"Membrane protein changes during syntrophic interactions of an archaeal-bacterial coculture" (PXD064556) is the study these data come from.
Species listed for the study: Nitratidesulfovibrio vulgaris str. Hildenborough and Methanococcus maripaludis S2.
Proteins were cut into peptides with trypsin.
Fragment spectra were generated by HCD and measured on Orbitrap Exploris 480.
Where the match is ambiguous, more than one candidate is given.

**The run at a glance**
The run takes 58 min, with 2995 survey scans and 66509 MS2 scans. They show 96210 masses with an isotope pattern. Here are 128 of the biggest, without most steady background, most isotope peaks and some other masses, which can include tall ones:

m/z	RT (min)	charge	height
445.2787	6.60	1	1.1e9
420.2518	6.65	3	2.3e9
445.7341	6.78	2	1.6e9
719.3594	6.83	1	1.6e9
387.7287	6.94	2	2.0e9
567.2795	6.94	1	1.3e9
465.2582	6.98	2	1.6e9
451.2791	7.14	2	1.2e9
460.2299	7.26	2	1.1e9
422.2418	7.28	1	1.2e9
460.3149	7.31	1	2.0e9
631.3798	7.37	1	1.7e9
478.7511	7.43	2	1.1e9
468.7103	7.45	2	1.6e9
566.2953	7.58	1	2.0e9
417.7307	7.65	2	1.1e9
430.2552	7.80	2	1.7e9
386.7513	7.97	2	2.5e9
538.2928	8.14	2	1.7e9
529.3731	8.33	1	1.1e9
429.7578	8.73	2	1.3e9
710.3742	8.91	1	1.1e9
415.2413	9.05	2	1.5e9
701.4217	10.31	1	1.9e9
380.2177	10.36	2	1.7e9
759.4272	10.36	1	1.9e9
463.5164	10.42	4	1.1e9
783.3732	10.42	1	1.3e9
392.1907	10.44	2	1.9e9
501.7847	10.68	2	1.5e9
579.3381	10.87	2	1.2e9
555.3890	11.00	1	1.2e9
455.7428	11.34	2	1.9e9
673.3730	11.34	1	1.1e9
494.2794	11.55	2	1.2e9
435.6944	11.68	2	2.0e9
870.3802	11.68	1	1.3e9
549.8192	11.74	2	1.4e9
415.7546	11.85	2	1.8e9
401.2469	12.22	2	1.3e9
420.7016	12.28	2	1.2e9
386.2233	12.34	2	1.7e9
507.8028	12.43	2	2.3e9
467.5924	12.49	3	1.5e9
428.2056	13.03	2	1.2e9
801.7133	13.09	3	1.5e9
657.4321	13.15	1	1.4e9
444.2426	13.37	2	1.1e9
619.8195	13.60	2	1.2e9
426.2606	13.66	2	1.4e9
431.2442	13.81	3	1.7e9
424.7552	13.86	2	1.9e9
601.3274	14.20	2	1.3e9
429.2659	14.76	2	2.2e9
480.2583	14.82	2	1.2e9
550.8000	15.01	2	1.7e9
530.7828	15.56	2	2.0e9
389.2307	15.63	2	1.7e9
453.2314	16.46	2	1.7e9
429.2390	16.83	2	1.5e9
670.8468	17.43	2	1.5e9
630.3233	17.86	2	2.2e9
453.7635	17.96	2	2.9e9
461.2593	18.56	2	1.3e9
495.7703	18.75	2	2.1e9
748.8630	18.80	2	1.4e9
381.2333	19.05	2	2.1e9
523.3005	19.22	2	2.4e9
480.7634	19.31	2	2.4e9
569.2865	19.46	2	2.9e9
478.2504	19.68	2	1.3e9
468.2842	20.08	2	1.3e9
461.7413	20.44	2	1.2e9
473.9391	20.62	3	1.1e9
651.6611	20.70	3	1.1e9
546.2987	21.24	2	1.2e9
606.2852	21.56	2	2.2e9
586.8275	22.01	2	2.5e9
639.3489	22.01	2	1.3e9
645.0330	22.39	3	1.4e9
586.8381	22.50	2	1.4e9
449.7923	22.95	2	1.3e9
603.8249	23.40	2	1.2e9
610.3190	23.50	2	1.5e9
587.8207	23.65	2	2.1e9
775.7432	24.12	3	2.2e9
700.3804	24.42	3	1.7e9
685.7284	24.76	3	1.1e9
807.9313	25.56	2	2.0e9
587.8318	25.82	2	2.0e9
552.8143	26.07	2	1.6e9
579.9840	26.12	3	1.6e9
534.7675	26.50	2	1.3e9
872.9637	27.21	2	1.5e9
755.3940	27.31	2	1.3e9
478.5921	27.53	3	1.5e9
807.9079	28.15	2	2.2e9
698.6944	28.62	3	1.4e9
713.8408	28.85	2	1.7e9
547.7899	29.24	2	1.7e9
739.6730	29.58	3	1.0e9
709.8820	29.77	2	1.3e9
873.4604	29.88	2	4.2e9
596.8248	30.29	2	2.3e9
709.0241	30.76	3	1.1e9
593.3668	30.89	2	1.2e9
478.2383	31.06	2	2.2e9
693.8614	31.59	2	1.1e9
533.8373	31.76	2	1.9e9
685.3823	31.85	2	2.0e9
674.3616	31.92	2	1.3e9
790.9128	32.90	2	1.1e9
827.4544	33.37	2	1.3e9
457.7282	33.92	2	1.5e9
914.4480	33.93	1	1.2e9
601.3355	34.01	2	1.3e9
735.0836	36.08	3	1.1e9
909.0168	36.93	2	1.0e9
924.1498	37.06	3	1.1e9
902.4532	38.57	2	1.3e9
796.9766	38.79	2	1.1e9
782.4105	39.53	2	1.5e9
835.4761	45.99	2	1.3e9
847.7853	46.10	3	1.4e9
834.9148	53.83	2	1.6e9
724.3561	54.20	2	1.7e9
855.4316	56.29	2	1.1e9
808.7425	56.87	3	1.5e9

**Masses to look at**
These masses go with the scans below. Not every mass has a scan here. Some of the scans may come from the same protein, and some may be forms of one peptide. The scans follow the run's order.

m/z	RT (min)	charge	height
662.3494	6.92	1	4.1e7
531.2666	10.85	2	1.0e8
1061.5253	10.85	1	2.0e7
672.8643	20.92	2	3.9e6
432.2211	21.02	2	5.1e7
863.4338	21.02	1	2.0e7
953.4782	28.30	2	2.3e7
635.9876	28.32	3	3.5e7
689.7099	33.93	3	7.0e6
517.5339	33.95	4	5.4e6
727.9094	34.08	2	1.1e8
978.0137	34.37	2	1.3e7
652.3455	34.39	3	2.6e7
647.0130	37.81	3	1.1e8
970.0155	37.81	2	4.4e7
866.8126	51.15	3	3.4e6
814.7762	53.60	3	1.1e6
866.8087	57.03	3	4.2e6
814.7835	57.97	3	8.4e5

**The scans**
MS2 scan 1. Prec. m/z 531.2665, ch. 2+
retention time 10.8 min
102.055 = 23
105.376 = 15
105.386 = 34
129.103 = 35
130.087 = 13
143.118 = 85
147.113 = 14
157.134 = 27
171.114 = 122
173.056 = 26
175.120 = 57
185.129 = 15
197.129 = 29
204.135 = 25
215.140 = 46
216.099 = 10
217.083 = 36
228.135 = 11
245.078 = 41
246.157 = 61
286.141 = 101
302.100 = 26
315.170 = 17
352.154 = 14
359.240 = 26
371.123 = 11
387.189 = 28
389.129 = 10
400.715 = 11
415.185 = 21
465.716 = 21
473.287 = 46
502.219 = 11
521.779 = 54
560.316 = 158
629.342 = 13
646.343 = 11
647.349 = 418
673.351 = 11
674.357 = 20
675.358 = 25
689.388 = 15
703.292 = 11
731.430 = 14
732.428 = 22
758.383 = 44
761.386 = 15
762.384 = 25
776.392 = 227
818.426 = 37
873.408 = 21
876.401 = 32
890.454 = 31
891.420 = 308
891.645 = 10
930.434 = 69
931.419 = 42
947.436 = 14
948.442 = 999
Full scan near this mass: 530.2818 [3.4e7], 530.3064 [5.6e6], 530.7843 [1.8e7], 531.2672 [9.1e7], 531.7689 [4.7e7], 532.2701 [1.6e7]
Peptide: IGDESSNIAR, secure
Source protein: Phosphate-specific transport system accessory protein PhoU (phoU, Q72D45, Nitratidesulfovibrio vulgaris)
Interpreted peaks: y9 = 948.44, y6 = 647.35, y8 = 891.42, y7 = 776.39, y5 = 560.32, b2 = 171.11, b3 = 286.14, a2 = 143.12, y9-H2O = 930.43, y2 = 246.16, y1 = 175.12, y4 = 473.29, y7-H2O = 758.38, y9-NH3 = 931.42, int(DE) = 245.08, int(ES) = 217.08, a4 = 387.19, int(IA-CO) = 157.13, int(GD) = 173.06, int(GDE) = 302.10, y3 = 359.24, imm. E = 102.06, b4 = 415.19, y9-H2O^2 = 465.72, y8-H2O = 873.41, y6-H2O^2 = 315.17, int(IA) = 185.13, y6-H2O = 629.34, b5 = 502.22, int(NI) = 228.14, b7 = 703.29, int(GDES) = 389.13

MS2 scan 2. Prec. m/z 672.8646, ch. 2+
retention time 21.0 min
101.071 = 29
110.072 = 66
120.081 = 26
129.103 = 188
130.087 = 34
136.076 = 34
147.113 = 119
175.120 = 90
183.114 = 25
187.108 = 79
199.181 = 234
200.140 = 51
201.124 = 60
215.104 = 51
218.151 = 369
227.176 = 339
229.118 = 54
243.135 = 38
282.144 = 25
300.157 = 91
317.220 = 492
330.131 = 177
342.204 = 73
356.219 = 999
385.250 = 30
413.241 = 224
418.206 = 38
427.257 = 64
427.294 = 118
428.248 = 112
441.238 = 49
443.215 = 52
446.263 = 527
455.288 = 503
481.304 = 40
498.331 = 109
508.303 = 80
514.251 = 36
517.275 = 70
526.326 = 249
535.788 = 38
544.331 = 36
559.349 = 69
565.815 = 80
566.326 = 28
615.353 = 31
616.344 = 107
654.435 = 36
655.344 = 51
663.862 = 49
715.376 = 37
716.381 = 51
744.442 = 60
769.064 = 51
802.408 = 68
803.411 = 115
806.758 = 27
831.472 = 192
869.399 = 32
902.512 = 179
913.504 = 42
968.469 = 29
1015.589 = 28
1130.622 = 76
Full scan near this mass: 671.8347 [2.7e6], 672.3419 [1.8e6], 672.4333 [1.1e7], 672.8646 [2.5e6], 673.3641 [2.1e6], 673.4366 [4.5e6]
Peptide: DVDLASKVVAGDR, secure
Source protein: Phosphate-specific transport system accessory protein PhoU (phoU, Q72D45, Nitratidesulfovibrio vulgaris)
Interpreted peaks: y8 = 831.47, y9 = 902.51, b3 = 330.13, y6 = 616.34, int(DLA) = 300.16, y1 = 175.12, y11^2 = 565.82, y10^2 = 508.30, a2 = 187.11, y11 = 1130.62, y5 = 517.28, y7 = 744.44, b4 = 443.22, b2 = 215.10, parent-H2O^2 = 663.86, y4 = 418.21, b5 = 514.25, y12^2 = 615.35, y10 = 1015.59

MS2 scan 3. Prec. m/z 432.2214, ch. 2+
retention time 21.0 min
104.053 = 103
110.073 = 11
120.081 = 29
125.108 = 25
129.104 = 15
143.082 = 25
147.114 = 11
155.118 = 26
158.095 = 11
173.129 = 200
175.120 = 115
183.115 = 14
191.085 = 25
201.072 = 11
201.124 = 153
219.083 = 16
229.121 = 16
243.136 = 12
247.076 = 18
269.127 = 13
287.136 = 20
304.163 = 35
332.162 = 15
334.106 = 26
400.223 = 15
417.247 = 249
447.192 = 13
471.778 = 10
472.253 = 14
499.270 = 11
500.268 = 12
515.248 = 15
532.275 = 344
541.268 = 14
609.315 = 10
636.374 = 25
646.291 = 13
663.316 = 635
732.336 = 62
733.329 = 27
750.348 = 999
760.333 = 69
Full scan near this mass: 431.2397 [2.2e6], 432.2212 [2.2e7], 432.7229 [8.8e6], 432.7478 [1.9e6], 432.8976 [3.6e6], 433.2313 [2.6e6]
Peptide: LSMDLER, secure
Source protein: Phosphate-specific transport system accessory protein PhoU (phoU, Q72D45, Nitratidesulfovibrio vulgaris)
Interpreted peaks: y6 = 750.35, y5 = 663.32, y4 = 532.28, y3 = 417.25, a2 = 173.13, b2 = 201.12, y1 = 175.12, imm. M = 104.05, y6-H2O = 732.34, y2 = 304.16, int(SMD) = 334.11, int(SM-CO) = 191.09, y2-NH3 = 287.14, int(MD) = 247.08, int(SM) = 219.08, int(DL) = 229.12, y3-NH3 = 400.22, y4-NH3 = 515.25, b3 = 332.16, b2-H2O = 183.12, b4 = 447.19, y5-NH3 = 646.29, int(LE) = 243.14, y1-NH3 = 158.10, int(SM-H2O) = 201.07

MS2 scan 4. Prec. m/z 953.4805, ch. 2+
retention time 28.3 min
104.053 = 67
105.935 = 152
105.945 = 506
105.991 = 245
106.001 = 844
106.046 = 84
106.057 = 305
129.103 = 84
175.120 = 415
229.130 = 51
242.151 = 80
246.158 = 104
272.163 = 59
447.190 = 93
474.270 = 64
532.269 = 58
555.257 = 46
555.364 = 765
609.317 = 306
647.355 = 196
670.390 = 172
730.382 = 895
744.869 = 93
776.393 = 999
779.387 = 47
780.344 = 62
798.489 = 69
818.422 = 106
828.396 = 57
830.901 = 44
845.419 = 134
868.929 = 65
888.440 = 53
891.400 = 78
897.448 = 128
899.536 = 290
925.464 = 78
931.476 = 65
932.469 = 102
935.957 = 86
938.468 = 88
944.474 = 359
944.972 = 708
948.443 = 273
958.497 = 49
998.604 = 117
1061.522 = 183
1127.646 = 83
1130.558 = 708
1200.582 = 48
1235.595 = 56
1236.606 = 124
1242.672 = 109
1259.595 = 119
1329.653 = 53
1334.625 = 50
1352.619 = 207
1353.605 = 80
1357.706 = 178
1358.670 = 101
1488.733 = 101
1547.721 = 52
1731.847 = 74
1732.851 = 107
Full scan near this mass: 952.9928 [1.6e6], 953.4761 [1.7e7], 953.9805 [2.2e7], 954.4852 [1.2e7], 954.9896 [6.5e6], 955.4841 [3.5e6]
Relative to scan 1, this peptide measures about 844.43 Da heavier. Shared peaks include that scan's y1, y2, y6, y7, y8 and y9. Moved by the same mass: scan 1's b3 to 1130.56 (b10 here), b4 to 1259.60 (b11 here), b7 to 1547.72 (b14 here).
Peptide: LSMDLERIGDESSNIAR, secure
Source protein: Phosphate-specific transport system accessory protein PhoU (phoU, Q72D45, Nitratidesulfovibrio vulgaris)
Interpreted peaks: y7 = 776.39, y13^2 = 730.38, parent-NH3^2 = 944.97, b10 = 1130.56, y1 = 175.12, parent-H2O^2 = 944.47, y11^2 = 609.32, y9 = 948.44, y6 = 647.36, y10 = 1061.52, b7 = 845.42, b11 = 1259.60, b16 M+1 = 1732.85, y2 = 246.16, b4 = 447.19, y8 = 891.40, b16 = 1731.85, imm. M = 104.05, b7-NH3 = 828.40, y12-NH3 = 1329.65, b14 = 1547.72, y2-NH3 = 229.13, b8 = 958.50, y11-NH3 = 1200.58, y14-NH3^2 = 779.39, b15^2 = 830.90

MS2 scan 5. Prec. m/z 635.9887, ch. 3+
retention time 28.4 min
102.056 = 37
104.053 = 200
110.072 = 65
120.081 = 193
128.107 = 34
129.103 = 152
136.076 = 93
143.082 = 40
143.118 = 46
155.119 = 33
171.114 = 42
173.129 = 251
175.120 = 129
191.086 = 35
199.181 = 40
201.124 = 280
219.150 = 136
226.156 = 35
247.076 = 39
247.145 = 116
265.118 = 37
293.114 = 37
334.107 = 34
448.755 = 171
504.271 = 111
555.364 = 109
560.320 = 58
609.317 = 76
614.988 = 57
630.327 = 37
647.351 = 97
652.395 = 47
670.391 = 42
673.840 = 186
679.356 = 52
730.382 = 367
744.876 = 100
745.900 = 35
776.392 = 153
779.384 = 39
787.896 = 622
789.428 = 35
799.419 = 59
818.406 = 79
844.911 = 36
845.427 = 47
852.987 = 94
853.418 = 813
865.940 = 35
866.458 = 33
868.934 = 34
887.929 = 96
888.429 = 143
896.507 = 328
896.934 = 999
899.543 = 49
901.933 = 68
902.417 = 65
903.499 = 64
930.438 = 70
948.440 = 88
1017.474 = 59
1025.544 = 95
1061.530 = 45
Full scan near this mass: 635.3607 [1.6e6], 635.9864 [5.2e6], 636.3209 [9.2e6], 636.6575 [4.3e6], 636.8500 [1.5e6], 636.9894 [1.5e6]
Same neutral mass as scan 4, in a different charge state and at about the same time. The peaks in common include that scan's b7, y1, y6, y7, y9, y10, y11^2 and y13^2.
Peptide: LSMDLERIGDESSNIAR, secure
Source protein: Phosphate-specific transport system accessory protein PhoU (phoU, Q72D45, Nitratidesulfovibrio vulgaris)
Interpreted peaks: y16^2 = 896.93, y15^2 = 853.42, y14^2 = 787.90, y13^2 = 730.38, b2 = 201.12, a2 = 173.13, imm. M = 104.05, y12^2 = 673.84, y7 = 776.39, y16-NH3^2 = 888.43, y1 = 175.12, y6 = 647.35, y16-H2O^2 = 887.93, y9 = 948.44, y11^2 = 609.32, y9-H2O = 930.44, y5 = 560.32, b7 = 845.43, int(IG-CO) = 143.12, y10 = 1061.53, int(IG) = 171.11, int(MD) = 247.08, y14-NH3^2 = 779.38, y6-NH3 = 630.33, imm. E = 102.06, y15-NH3^2 = 844.91, int(SMD) = 334.11

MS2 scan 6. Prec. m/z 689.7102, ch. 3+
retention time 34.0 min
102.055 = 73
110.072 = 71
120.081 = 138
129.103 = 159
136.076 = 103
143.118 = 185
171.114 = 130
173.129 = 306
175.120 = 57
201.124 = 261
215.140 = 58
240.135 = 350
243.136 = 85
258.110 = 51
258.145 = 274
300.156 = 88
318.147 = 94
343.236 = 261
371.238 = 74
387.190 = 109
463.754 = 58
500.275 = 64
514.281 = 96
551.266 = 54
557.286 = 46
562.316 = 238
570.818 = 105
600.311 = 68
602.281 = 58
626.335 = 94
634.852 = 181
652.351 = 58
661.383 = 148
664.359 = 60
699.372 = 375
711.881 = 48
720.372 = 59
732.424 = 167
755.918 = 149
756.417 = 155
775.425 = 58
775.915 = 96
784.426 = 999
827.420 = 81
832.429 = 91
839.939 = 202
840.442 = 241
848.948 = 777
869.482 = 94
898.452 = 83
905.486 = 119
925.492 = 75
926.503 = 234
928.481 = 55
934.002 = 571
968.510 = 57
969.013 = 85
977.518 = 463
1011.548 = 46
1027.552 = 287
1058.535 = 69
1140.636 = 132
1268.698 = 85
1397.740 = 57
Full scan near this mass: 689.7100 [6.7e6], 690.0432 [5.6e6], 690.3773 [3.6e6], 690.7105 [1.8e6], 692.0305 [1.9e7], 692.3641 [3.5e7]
Peptide: LSGLEGLEQLTGHAVGMARK, secure
Source protein: Phosphate-specific transport system accessory protein PhoU (phoU, Q72D45, Nitratidesulfovibrio vulgaris)
Interpreted peaks: y15^2 = 784.43, y16^2 = 848.95, y18^2 = 934.00, y19^2 = 977.52, y13^2 = 699.37, b3-H2O = 240.14, a2 = 173.13, y10 = 1027.55, b3 = 258.15, b2 = 201.12, y16-NH3^2 = 840.44, y5 = 562.32, y9 = 926.50, y16-H2O^2 = 839.94, int(GL-CO) = 143.12, y12^2 = 634.85, y7 = 732.42, y1-H2O = 129.10, y14^2 M+1 = 756.42, y14^2 = 755.92, y6 = 661.38, y11 = 1140.64, int(GL) = 171.11, y17^2 = 905.49, int(SGLE) = 387.19, y11^2 = 570.82, y10^2 = 514.28, y15-NH3^2 = 775.92, y12-NH3^2 = 626.34, y8 = 869.48, int(GLE) = 300.16, y12 = 1268.70, y19-NH3^2 = 969.01, int(LE) = 243.14, y18-NH3^2 = 925.49, imm. E = 102.06, imm. H = 110.07, b5 = 500.28, int(LT) = 215.14, y15-H2O^2 = 775.43, y9^2 = 463.75, y13 = 1397.74, y19-H2O^2 = 968.51, int(EQ) = 258.11
Probably co-isolated: AAEDKFGLPEIAYISTESK/3 at m/z 690.36, with y5 = 551.27, y6 = 664.36, y7 = 827.42, b8 = 832.43, y8 = 898.45

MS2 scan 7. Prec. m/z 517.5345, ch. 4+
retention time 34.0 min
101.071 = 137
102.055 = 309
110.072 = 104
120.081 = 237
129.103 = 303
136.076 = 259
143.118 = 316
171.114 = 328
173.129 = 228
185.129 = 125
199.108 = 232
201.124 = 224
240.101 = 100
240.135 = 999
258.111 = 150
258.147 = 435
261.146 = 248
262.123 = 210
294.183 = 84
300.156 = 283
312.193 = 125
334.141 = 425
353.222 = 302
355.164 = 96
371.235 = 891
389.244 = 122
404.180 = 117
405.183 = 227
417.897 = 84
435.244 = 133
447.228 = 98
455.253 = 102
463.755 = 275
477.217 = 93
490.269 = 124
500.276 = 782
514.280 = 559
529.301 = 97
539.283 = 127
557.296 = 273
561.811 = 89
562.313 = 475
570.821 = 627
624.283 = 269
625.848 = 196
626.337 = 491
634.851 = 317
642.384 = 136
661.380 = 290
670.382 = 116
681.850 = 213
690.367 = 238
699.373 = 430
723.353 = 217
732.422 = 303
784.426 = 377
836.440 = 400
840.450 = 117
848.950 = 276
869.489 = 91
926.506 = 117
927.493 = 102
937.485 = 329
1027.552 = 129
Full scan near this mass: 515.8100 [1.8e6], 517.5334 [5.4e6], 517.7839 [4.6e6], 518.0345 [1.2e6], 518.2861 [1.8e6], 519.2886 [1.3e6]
Same neutral mass as scan 6, at another charge and at about the same time. Shared peaks include that scan's y9^2, y10, y10^2, y11^2, y12^2, y13^2, y15^2 and y16^2.
Peptide: LSGLEGLEQLTGHAVGMARK, secure
Source protein: Phosphate-specific transport system accessory protein PhoU (phoU, Q72D45, Nitratidesulfovibrio vulgaris)
Interpreted peaks: b3-H2O = 240.14, b4 = 371.24, b5 = 500.28, y11^2 = 570.82, y10^2 = 514.28, y12-NH3^2 = 626.34, y5 = 562.31, b3 = 258.15, y13^2 = 699.37, y15^2 = 784.43, int(GL) = 171.11, y12^2 = 634.85, int(GL-CO) = 143.12, imm. E = 102.06, y1-H2O = 129.10, y7 = 732.42, b4-H2O = 353.22, y6 = 661.38, int(GLE) = 300.16, y16^2 = 848.95, y9^2 = 463.76, b6 = 557.30, y13-H2O^2 = 690.37, a2 = 173.13, b2 = 201.12, y12-H2O^2 = 625.85, int(EQ) = 258.11, imm. Q = 101.07, a7 = 642.38, y8^2 = 435.24, y10 = 1027.55, b6-H2O = 539.28, y9 = 926.51, b7 = 670.38, imm. H = 110.07, b9 = 927.49, int(EQ-H2O) = 240.10, a6 = 529.30, y8 = 869.49, y11-H2O^2 = 561.81

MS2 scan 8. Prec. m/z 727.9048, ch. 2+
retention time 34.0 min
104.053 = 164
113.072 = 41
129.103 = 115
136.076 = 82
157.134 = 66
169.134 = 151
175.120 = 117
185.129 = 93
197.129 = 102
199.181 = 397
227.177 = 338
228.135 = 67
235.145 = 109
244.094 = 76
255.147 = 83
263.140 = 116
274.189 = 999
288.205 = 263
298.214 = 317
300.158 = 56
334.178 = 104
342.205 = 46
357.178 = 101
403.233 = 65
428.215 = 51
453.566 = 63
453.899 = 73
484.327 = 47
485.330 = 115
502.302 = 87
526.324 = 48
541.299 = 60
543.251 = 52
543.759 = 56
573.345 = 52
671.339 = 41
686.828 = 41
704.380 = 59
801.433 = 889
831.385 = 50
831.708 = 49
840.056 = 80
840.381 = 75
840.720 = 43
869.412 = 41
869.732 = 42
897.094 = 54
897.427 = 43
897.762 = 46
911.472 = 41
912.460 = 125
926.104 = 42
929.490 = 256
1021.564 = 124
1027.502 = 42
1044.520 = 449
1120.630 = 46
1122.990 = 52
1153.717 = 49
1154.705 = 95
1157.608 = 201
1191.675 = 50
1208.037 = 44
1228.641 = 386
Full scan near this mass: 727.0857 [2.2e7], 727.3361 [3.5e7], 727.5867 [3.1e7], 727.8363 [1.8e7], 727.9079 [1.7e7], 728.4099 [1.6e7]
Peptide: LIALDQPMAVDLR, probable
Source protein: Phosphate-specific transport system accessory protein PhoU (phoU, Q72D45, Nitratidesulfovibrio vulgaris)
Interpreted peaks: y7 = 801.43, y9 = 1044.52, a2 = 199.18, y11 = 1228.64, b2 = 227.18, b3 = 298.21, y2 = 288.21, y8 = 929.49, y10 = 1157.61, imm. M = 104.05, y8-NH3 = 912.46, y1 = 175.12, int(LDQ) = 357.18, int(IA) = 185.13, y4 = 502.30, int(DQ) = 244.09, int(IA-CO) = 157.13, y3 = 403.23, y6 = 704.38, int(ALD) = 300.16, y5 = 573.35, int(ALDQ) = 428.22, b5 = 526.32, y9-NH3 = 1027.50

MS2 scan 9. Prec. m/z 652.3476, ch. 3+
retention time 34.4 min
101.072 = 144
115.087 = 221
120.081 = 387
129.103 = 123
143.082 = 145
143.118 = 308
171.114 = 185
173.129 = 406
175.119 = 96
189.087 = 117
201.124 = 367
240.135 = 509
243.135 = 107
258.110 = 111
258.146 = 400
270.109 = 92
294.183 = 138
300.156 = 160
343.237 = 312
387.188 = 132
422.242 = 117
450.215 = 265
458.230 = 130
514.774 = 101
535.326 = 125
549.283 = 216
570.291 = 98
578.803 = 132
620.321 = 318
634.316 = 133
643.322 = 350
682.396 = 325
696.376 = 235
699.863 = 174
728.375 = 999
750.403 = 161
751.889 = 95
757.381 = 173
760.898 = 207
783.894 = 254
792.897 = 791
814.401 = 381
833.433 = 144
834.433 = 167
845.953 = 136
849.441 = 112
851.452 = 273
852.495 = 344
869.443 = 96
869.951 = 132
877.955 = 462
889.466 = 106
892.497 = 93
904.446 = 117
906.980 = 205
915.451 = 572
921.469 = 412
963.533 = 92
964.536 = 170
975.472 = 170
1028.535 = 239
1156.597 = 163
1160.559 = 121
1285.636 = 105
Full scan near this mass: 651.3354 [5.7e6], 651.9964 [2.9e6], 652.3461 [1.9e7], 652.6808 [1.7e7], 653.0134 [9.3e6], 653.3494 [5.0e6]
Compared with scan 6, this peptide measures about 112.09 Da lighter. The peaks in common include that scan's b2 and b3. Moved by the same mass: that scan's y6 to 549.28 (y5 here), y7 to 620.32 (y6 here), y8 to 757.38 (y7 here), y9 to 814.40 (y8 here), y10 to 915.45 (y9 here).
Peptide: LSGLEGLEQLTGHAVGM(ox)AR, probable
Source protein: Phosphate-specific transport system accessory protein PhoU (phoU, Q72D45, Nitratidesulfovibrio vulgaris)
Interpreted peaks: y14^2 = 728.38, y15^2 = 792.90, y9 = 915.45, b3-H2O = 240.14, y17^2 = 877.96, y18^2 = 921.47, a2 = 173.13, b3 = 258.15, y8 = 814.40, b2 = 201.12, y12^2 = 643.32, y6 = 620.32, int(GL-CO) = 143.12, y9-CH4SO = 851.45, y4 = 450.22, y15-H2O^2 = 783.89, y10 = 1028.54, y14-CH4SO^2 = 696.38, y5 = 549.28, y15-CH4SO^2 = 760.90, int(GL) = 171.11, y13^2 = 699.86, y7 = 757.38, y10-CH4SO = 964.54, y11 = 1156.60, y8-CH4SO = 750.40, int(GLE) = 300.16, imm. Q = 101.07, y17-CH4SO^2 = 845.95, y12-H2O^2 = 634.32, y11^2 = 578.80, int(SGLE) = 387.19, y17-NH3^2 M+1 = 869.95, y9^2 = 458.23, y16^2 = 849.44, int(EQ) = 258.11, int(LE) = 243.14, y18-CH4SO^2 = 889.47, y12 = 1285.64, y10^2 = 514.77, y11-NH3^2 = 570.29, y1 = 175.12, y17-NH3^2 = 869.44

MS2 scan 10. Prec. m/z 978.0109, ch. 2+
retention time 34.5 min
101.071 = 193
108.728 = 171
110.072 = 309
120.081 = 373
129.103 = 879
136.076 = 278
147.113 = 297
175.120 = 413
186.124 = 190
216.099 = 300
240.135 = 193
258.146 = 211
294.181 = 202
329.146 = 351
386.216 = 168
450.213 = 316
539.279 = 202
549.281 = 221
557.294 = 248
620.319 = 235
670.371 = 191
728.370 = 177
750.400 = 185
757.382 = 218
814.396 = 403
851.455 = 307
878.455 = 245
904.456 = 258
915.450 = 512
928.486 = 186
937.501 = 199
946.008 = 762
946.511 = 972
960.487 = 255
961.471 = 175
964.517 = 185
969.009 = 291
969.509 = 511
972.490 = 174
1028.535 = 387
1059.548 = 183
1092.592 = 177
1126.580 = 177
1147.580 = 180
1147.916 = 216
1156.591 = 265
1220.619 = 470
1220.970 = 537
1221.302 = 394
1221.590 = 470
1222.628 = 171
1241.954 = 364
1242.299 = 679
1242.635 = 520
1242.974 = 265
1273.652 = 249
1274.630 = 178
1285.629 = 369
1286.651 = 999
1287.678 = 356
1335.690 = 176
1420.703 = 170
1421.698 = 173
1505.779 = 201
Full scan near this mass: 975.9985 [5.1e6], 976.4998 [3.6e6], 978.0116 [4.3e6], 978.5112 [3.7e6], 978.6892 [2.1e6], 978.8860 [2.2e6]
Same neutral mass as scan 9, at another charge and at about the same time. Recurring here: that scan's y6, y7, y8, y9, y10, y11, y12 and y14^2.
Peptide: LSGLEGLEQLTGHAVGM(ox)AR, secure
Source protein: Phosphate-specific transport system accessory protein PhoU (phoU, Q72D45, Nitratidesulfovibrio vulgaris)
Interpreted peaks: parent-CH4SO^2 M+1 = 946.51, parent-CH4SO^2 = 946.01, y9 = 915.45, parent-NH3^2 = 969.51, y1 = 175.12, y8 = 814.40, y10 = 1028.54, y12 = 1285.63, y4 = 450.21, imm. H = 110.07, parent-H2O^2 = 969.01, y11 = 1156.59, b6 = 557.29, y6 = 620.32, y5 = 549.28, y7 = 757.38, b3 = 258.15, b6-H2O = 539.28, b15 = 1505.78, imm. Q = 101.07, b3-H2O = 240.14, b7 = 670.37, y8-CH4SO = 750.40, y11-CH4SO = 1092.59, y14^2 = 728.37, b13 = 1335.69, y4-CH4SO = 386.22

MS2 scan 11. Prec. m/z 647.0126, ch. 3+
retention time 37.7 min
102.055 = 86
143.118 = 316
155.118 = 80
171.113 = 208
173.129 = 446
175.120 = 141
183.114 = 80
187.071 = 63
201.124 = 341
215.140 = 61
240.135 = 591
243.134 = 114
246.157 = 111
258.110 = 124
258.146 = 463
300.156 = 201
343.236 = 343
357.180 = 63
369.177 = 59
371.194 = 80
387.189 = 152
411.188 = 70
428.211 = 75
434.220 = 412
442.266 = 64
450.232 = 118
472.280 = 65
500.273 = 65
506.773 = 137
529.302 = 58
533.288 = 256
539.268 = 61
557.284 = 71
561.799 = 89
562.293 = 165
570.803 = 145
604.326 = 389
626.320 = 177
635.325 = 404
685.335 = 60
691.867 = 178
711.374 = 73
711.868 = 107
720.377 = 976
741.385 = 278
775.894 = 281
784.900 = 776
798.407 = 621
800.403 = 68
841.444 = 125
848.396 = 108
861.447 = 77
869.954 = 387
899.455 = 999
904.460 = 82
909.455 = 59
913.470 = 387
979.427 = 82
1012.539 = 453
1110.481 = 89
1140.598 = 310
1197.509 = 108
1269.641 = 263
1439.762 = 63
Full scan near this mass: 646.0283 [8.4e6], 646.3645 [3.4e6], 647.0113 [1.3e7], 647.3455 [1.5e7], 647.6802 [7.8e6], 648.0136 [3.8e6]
Relative to scan 10, this peptide measures about 15.99 Da lighter. Shared peaks include scan 10's b3 and y1. Moved by the same mass: scan 10's y4 to 434.22, y5 to 533.29, y6 to 604.33, y7 to 741.39, y8 to 798.41.
Peptide: LSGLEGLEQLTGHAVGMAR, secure
Source protein: Phosphate-specific transport system accessory protein PhoU (phoU, Q72D45, Nitratidesulfovibrio vulgaris)
Interpreted peaks: y9 = 899.46, y14^2 = 720.38, y15^2 = 784.90, y8 = 798.41, b3-H2O = 240.14, b3 = 258.15, y10 = 1012.54, a2 = 173.13, y4 = 434.22, y12^2 = 635.33, y6 = 604.33, y17^2 = 869.95, y18^2 = 913.47, b2 = 201.12, int(GL-CO) = 143.12, y11 = 1140.60, y15-H2O^2 = 775.89, y7 = 741.39, y12 = 1269.64, y5 = 533.29, int(GL) = 171.11, int(GLE) = 300.16, y13^2 = 691.87, y12-H2O^2 = 626.32, y11-NH3^2 = 562.29, int(SGLE) = 387.19, y11^2 = 570.80, y1 = 175.12, y10^2 = 506.77, y16^2 = 841.44, int(EQ) = 258.11, y9^2 = 450.23, int(LE) = 243.13, y2 = 246.16, y14-NH3^2 = 711.87, y11-H2O^2 = 561.80, imm. E = 102.06, y18-H2O^2 = 904.46, y7^2 = 371.19, b2-H2O = 183.11, y17-NH3^2 = 861.45, y14-H2O^2 = 711.37, a5 = 472.28, b5 = 500.27, int(EG) = 187.07, int(GLEG) = 357.18, int(LT) = 215.14

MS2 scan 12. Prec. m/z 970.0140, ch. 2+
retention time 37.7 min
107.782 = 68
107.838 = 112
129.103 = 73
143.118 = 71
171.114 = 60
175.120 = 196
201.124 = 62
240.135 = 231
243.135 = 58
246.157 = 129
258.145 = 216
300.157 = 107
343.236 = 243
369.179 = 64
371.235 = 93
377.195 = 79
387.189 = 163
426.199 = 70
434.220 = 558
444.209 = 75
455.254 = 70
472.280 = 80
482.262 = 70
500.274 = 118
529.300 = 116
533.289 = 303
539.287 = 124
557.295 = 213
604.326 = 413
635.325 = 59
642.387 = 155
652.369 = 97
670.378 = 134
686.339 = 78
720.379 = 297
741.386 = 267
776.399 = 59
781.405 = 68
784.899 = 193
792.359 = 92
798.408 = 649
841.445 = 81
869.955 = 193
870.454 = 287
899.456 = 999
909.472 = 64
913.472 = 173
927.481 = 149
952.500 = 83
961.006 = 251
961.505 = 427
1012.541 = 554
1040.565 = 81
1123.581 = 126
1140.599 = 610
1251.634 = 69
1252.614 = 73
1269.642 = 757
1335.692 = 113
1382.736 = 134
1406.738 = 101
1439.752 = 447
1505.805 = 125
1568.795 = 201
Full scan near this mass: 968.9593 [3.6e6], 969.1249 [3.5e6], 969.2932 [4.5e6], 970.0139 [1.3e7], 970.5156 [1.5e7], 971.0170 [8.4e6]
Same neutral mass as scan 11, at another charge and at about the same time. The peaks in common include that scan's y11, y12, y12^2, y14^2, y15^2, y16^2, y17^2 and y18^2.
Peptide: LSGLEGLEQLTGHAVGMAR, secure
Source protein: Phosphate-specific transport system accessory protein PhoU (phoU, Q72D45, Nitratidesulfovibrio vulgaris)
Interpreted peaks: y9 = 899.46, y12 = 1269.64, y8 = 798.41, y11 = 1140.60, y4 = 434.22, y10 = 1012.54, y14 = 1439.75, parent-NH3^2 = 961.51, y6 = 604.33, y5 = 533.29, y14^2 = 720.38, y17^2 M+1 = 870.45, y7 = 741.39, parent-H2O^2 = 961.01, a4 = 343.24, b3-H2O = 240.14, b3 = 258.15, b6 = 557.30, y15 = 1568.80, y1 = 175.12, y15^2 = 784.90, y17^2 = 869.96, y18^2 = 913.47, int(SGLE) = 387.19, a7 = 642.39, b9 = 927.48, b7 = 670.38, y13 = 1382.74, y2 = 246.16, b15 = 1505.81, b6-H2O = 539.29, b5 = 500.27, a6 = 529.30, b13 = 1335.69, int(GLE) = 300.16, b14 = 1406.74, b7-H2O = 652.37, b4 = 371.24, b10 = 1040.57, y16^2 = 841.45, a5 = 472.28, y3 = 377.20, y12-NH3 = 1252.61, int(GL-CO) = 143.12, b5-H2O = 482.26, y12-H2O = 1251.63, b8-H2O = 781.41, b9-H2O = 909.47, b2 = 201.12, int(GL) = 171.11, y12^2 = 635.33, int(LE) = 243.14

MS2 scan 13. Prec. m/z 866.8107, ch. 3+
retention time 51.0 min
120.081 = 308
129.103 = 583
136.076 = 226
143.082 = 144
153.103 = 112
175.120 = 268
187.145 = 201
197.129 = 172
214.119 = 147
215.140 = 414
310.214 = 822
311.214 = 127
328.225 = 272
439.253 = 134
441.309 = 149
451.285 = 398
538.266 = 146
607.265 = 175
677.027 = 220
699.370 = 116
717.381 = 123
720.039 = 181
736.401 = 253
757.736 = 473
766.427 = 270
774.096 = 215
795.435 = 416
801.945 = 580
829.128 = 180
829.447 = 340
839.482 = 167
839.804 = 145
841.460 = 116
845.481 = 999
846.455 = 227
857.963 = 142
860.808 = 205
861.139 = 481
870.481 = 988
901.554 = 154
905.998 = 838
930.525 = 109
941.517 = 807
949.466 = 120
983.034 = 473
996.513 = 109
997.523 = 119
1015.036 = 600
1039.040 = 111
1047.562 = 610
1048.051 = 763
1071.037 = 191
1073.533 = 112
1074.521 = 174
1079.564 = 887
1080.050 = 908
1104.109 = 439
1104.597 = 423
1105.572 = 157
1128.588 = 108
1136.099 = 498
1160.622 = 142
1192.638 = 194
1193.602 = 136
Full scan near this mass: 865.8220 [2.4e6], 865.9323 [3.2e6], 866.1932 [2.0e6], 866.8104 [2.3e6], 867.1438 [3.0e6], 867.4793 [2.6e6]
Peptide: LTILEM(ox)AAHATTAIEDATTALIRR, probable
Source protein: Phosphate-specific transport system accessory protein PhoU (phoU, Q72D45, Nitratidesulfovibrio vulgaris)
Interpreted peaks: y16^2 = 870.48, y20^2 = 1079.56, y17^2 = 906.00, b3-H2O = 310.21, y18^2 = 941.52, y20-CH4SO^2 = 1047.56, y19^2 = 1015.04, y15^2 = 801.95, y21^2 = 1136.10, parent-NH3^3 = 861.14, y21^3 = 757.74, y19-CH4SO^2 = 983.03, y22^3 = 795.44, b2 = 215.14, y8^2 = 451.29, b3 = 328.23, y14^2 = 766.43, y1 = 175.12, parent-H2O^3 = 860.81, a2 = 187.15, y22^2 = 1192.64, y20-NH3^2 = 1071.04, b2-H2O = 197.13, y8 = 901.55, b4 = 441.31, int(AA) = 143.08, b6 = 717.38, b9 M+1 = 997.52, b6-H2O = 699.37, b8-H2O = 841.46, b9 = 996.51

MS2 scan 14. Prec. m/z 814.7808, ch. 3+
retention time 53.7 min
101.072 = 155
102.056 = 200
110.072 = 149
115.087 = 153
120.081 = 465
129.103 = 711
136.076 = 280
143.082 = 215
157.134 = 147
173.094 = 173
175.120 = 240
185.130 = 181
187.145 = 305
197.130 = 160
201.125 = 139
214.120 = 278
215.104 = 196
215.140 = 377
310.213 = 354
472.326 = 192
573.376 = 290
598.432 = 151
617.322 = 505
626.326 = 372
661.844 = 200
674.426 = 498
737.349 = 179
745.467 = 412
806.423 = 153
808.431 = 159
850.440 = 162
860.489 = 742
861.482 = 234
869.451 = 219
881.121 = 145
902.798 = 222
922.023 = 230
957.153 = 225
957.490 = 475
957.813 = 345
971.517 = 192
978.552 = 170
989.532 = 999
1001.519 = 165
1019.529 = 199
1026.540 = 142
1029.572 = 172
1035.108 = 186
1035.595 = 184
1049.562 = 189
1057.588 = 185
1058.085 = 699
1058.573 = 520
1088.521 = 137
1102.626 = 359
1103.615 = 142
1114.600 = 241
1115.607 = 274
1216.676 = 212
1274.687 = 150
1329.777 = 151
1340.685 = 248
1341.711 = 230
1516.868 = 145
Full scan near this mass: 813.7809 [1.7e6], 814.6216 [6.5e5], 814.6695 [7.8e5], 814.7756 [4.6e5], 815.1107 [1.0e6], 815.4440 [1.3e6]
Compared with scan 13, the neutral mass is about 156.09 Da lighter. The peaks in common include that scan's b2 and y1. Moved by the same mass, divided by the ion's charge: scan 13's y8 to 745.47 (y7 here), y20^2 to 1001.52 (y19^2 here), y22^2 to 1114.60 (y21^2 here).
Peptide: LTILEM(ox)AAHATTAIEDATTALIR, probable
Source protein: Phosphate-specific transport system accessory protein PhoU (phoU, Q72D45, Nitratidesulfovibrio vulgaris)
Interpreted peaks: y9 = 989.53, y8 = 860.49, y6 = 674.43, y7 = 745.47, b2 = 215.14, b12-H2O^2 = 626.33, y10 = 1102.63, b3-H2O = 310.21, a2 = 187.15, y5 = 573.38, b13 = 1340.69, y21^2 = 1114.60, y1 = 175.12, b13-H2O^2 = 661.84, imm. E = 102.06, y4 = 472.33, y9-H2O = 971.52, b10-H2O = 1049.56, y19^2 = 1001.52, b2-H2O = 197.13, y12 = 1274.69, imm. H = 110.07

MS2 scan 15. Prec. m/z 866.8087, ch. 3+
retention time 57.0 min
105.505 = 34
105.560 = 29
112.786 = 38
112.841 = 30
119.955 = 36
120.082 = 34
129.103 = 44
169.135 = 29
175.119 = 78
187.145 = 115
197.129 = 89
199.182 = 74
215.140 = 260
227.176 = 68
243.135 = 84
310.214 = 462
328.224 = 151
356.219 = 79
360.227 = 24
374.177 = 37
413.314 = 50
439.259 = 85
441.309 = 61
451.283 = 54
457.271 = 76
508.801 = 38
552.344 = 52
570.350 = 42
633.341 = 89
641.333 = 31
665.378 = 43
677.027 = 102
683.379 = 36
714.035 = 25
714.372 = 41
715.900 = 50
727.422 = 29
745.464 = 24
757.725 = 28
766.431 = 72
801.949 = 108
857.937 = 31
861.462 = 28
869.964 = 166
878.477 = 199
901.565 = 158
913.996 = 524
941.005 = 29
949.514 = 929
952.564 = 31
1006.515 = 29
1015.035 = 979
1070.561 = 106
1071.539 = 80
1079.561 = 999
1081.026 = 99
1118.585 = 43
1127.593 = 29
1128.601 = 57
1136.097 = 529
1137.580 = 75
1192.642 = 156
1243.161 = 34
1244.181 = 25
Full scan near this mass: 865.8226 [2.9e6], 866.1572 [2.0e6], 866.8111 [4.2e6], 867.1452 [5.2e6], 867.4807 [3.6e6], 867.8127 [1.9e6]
Same precursor as scan 13, but 6 min later. A modification may sit on another residue here, which would move the fragments between the two sites. Shared peaks include that scan's y8, y8^2, y14^2, y15^2, y19^2, y20^2, y21^2 and y22^2.
Peptide: LTILEMAAH(ox)ATTAIEDATTALIRR, secure
Source protein: Phosphate-specific transport system accessory protein PhoU (phoU, Q72D45, Nitratidesulfovibrio vulgaris)
Interpreted peaks: y20^2 = 1079.56, y19^2 = 1015.04, y18^2 = 949.51, y21^2 = 1136.10, y17^2 = 914.00, b3-H2O = 310.21, b2 = 215.14, y16^2 = 878.48, y16-NH3^2 = 869.96, y8 = 901.57, y22^2 = 1192.64, b3 = 328.22, a2 = 187.15, y15^2 = 801.95, y20-H2O^2 = 1070.56, b2-H2O = 197.13, int(LE) = 243.14, int(ILE) = 356.22, y1 = 175.12, int(TILE) = 457.27, int(IL-CO) = 199.18, y14^2 = 766.43, int(IL) = 227.18, b4 = 441.31, y10-NH3 = 1128.60, y8^2 = 451.28, b5-H2O = 552.34, y13^2 = 715.90, a4 = 413.31, y12^2 = 665.38, b5 = 570.35, y9^2 = 508.80, int(LEM) = 374.18, b6-H2O = 683.38, y23^2 = 1243.16, y21-NH3^2 = 1127.59, y18-NH3^2 = 941.01, y19-NH3^2 = 1006.52

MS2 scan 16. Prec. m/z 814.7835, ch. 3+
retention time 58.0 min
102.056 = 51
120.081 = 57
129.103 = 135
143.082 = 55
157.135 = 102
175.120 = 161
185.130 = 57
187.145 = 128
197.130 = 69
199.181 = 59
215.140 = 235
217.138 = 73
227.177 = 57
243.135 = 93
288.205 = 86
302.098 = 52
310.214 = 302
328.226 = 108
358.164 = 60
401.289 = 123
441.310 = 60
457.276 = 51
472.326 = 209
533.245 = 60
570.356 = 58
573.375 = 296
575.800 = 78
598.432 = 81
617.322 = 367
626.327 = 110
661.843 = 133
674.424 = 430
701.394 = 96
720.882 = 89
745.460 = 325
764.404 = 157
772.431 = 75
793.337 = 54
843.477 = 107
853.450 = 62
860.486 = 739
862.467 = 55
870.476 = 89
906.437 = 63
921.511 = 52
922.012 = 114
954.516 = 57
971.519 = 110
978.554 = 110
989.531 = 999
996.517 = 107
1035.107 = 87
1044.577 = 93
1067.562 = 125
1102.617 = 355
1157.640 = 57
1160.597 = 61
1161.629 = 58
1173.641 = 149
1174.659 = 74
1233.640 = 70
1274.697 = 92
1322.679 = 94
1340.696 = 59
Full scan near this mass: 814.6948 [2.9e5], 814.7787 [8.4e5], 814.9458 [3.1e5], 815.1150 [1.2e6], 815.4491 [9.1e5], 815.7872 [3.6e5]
Same precursor as scan 14, but 4 min later. Recurring here: that scan's y4, y5, y6, y7, y8, y9, y10 and y12.
Peptide: LTILEM(ox)AAHATTAIEDATTALIR, probable
Source protein: Phosphate-specific transport system accessory protein PhoU (phoU, Q72D45, Nitratidesulfovibrio vulgaris)
Interpreted peaks: y9 = 989.53, y8 = 860.49, y6 = 674.42, y10 = 1102.62, y7 = 745.46, b3-H2O = 310.21, y5 = 573.38, b2 = 215.14, y4 = 472.33, y1 = 175.12, b13-H2O^2 = 661.84, a2 = 187.15, b10 = 1067.56, y3 = 401.29, y9-H2O = 971.52, b12-H2O^2 = 626.33, b3 = 328.23, b9 = 996.52, int(AI-CO) = 157.14, b13-H2O = 1322.68, int(LE) = 243.14, y12 = 1274.70, y2 = 288.21, b11-H2O^2 = 575.80, b2-H2O = 197.13, int(IED) = 358.16, b4 = 441.31, b13 = 1340.70, int(IL-CO) = 199.18, b5 = 570.36, int(AI) = 185.13, int(IL) = 227.18, int(AA) = 143.08, imm. E = 102.06

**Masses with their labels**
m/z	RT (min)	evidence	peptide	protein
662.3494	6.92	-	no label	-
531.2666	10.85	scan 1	IGDESSNIAR	phoU
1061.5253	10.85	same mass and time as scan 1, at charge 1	IGDESSNIAR	phoU
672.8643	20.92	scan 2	DVDLASKVVAGDR	phoU
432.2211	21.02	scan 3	LSMDLER	phoU
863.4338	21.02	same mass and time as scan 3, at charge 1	LSMDLER	phoU
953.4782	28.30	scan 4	LSMDLERIGDESSNIAR	phoU
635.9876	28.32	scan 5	LSMDLERIGDESSNIAR	phoU
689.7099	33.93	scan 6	LSGLEGLEQLTGHAVGMARK	phoU
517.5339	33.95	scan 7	LSGLEGLEQLTGHAVGMARK	phoU
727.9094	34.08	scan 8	LIALDQPMAVDLR	phoU
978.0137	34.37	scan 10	LSGLEGLEQLTGHAVGM(ox)AR	phoU
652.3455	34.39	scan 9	LSGLEGLEQLTGHAVGM(ox)AR	phoU
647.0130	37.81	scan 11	LSGLEGLEQLTGHAVGMAR	phoU
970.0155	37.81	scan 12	LSGLEGLEQLTGHAVGMAR	phoU
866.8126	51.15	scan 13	LTILEM(ox)AAHATTAIEDATTALIRR	phoU
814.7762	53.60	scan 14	LTILEM(ox)AAHATTAIEDATTALIR	phoU
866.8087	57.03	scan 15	LTILEMAAH(ox)ATTAIEDATTALIRR	phoU
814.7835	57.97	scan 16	LTILEM(ox)AAHATTAIEDATTALIR	phoU

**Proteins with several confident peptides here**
- Scans 1, 2, 3, 4, 5, 6, 7, 8, 9, 10, 11, 12, 13, 14, 15 and 16: 9 peptides of Phosphate-specific transport system accessory protein PhoU (phoU, Q72D45, Nitratidesulfovibrio vulgaris). These scans cover residues 14-50, 66-78, 86-102 and 113-132 of its 221 residues.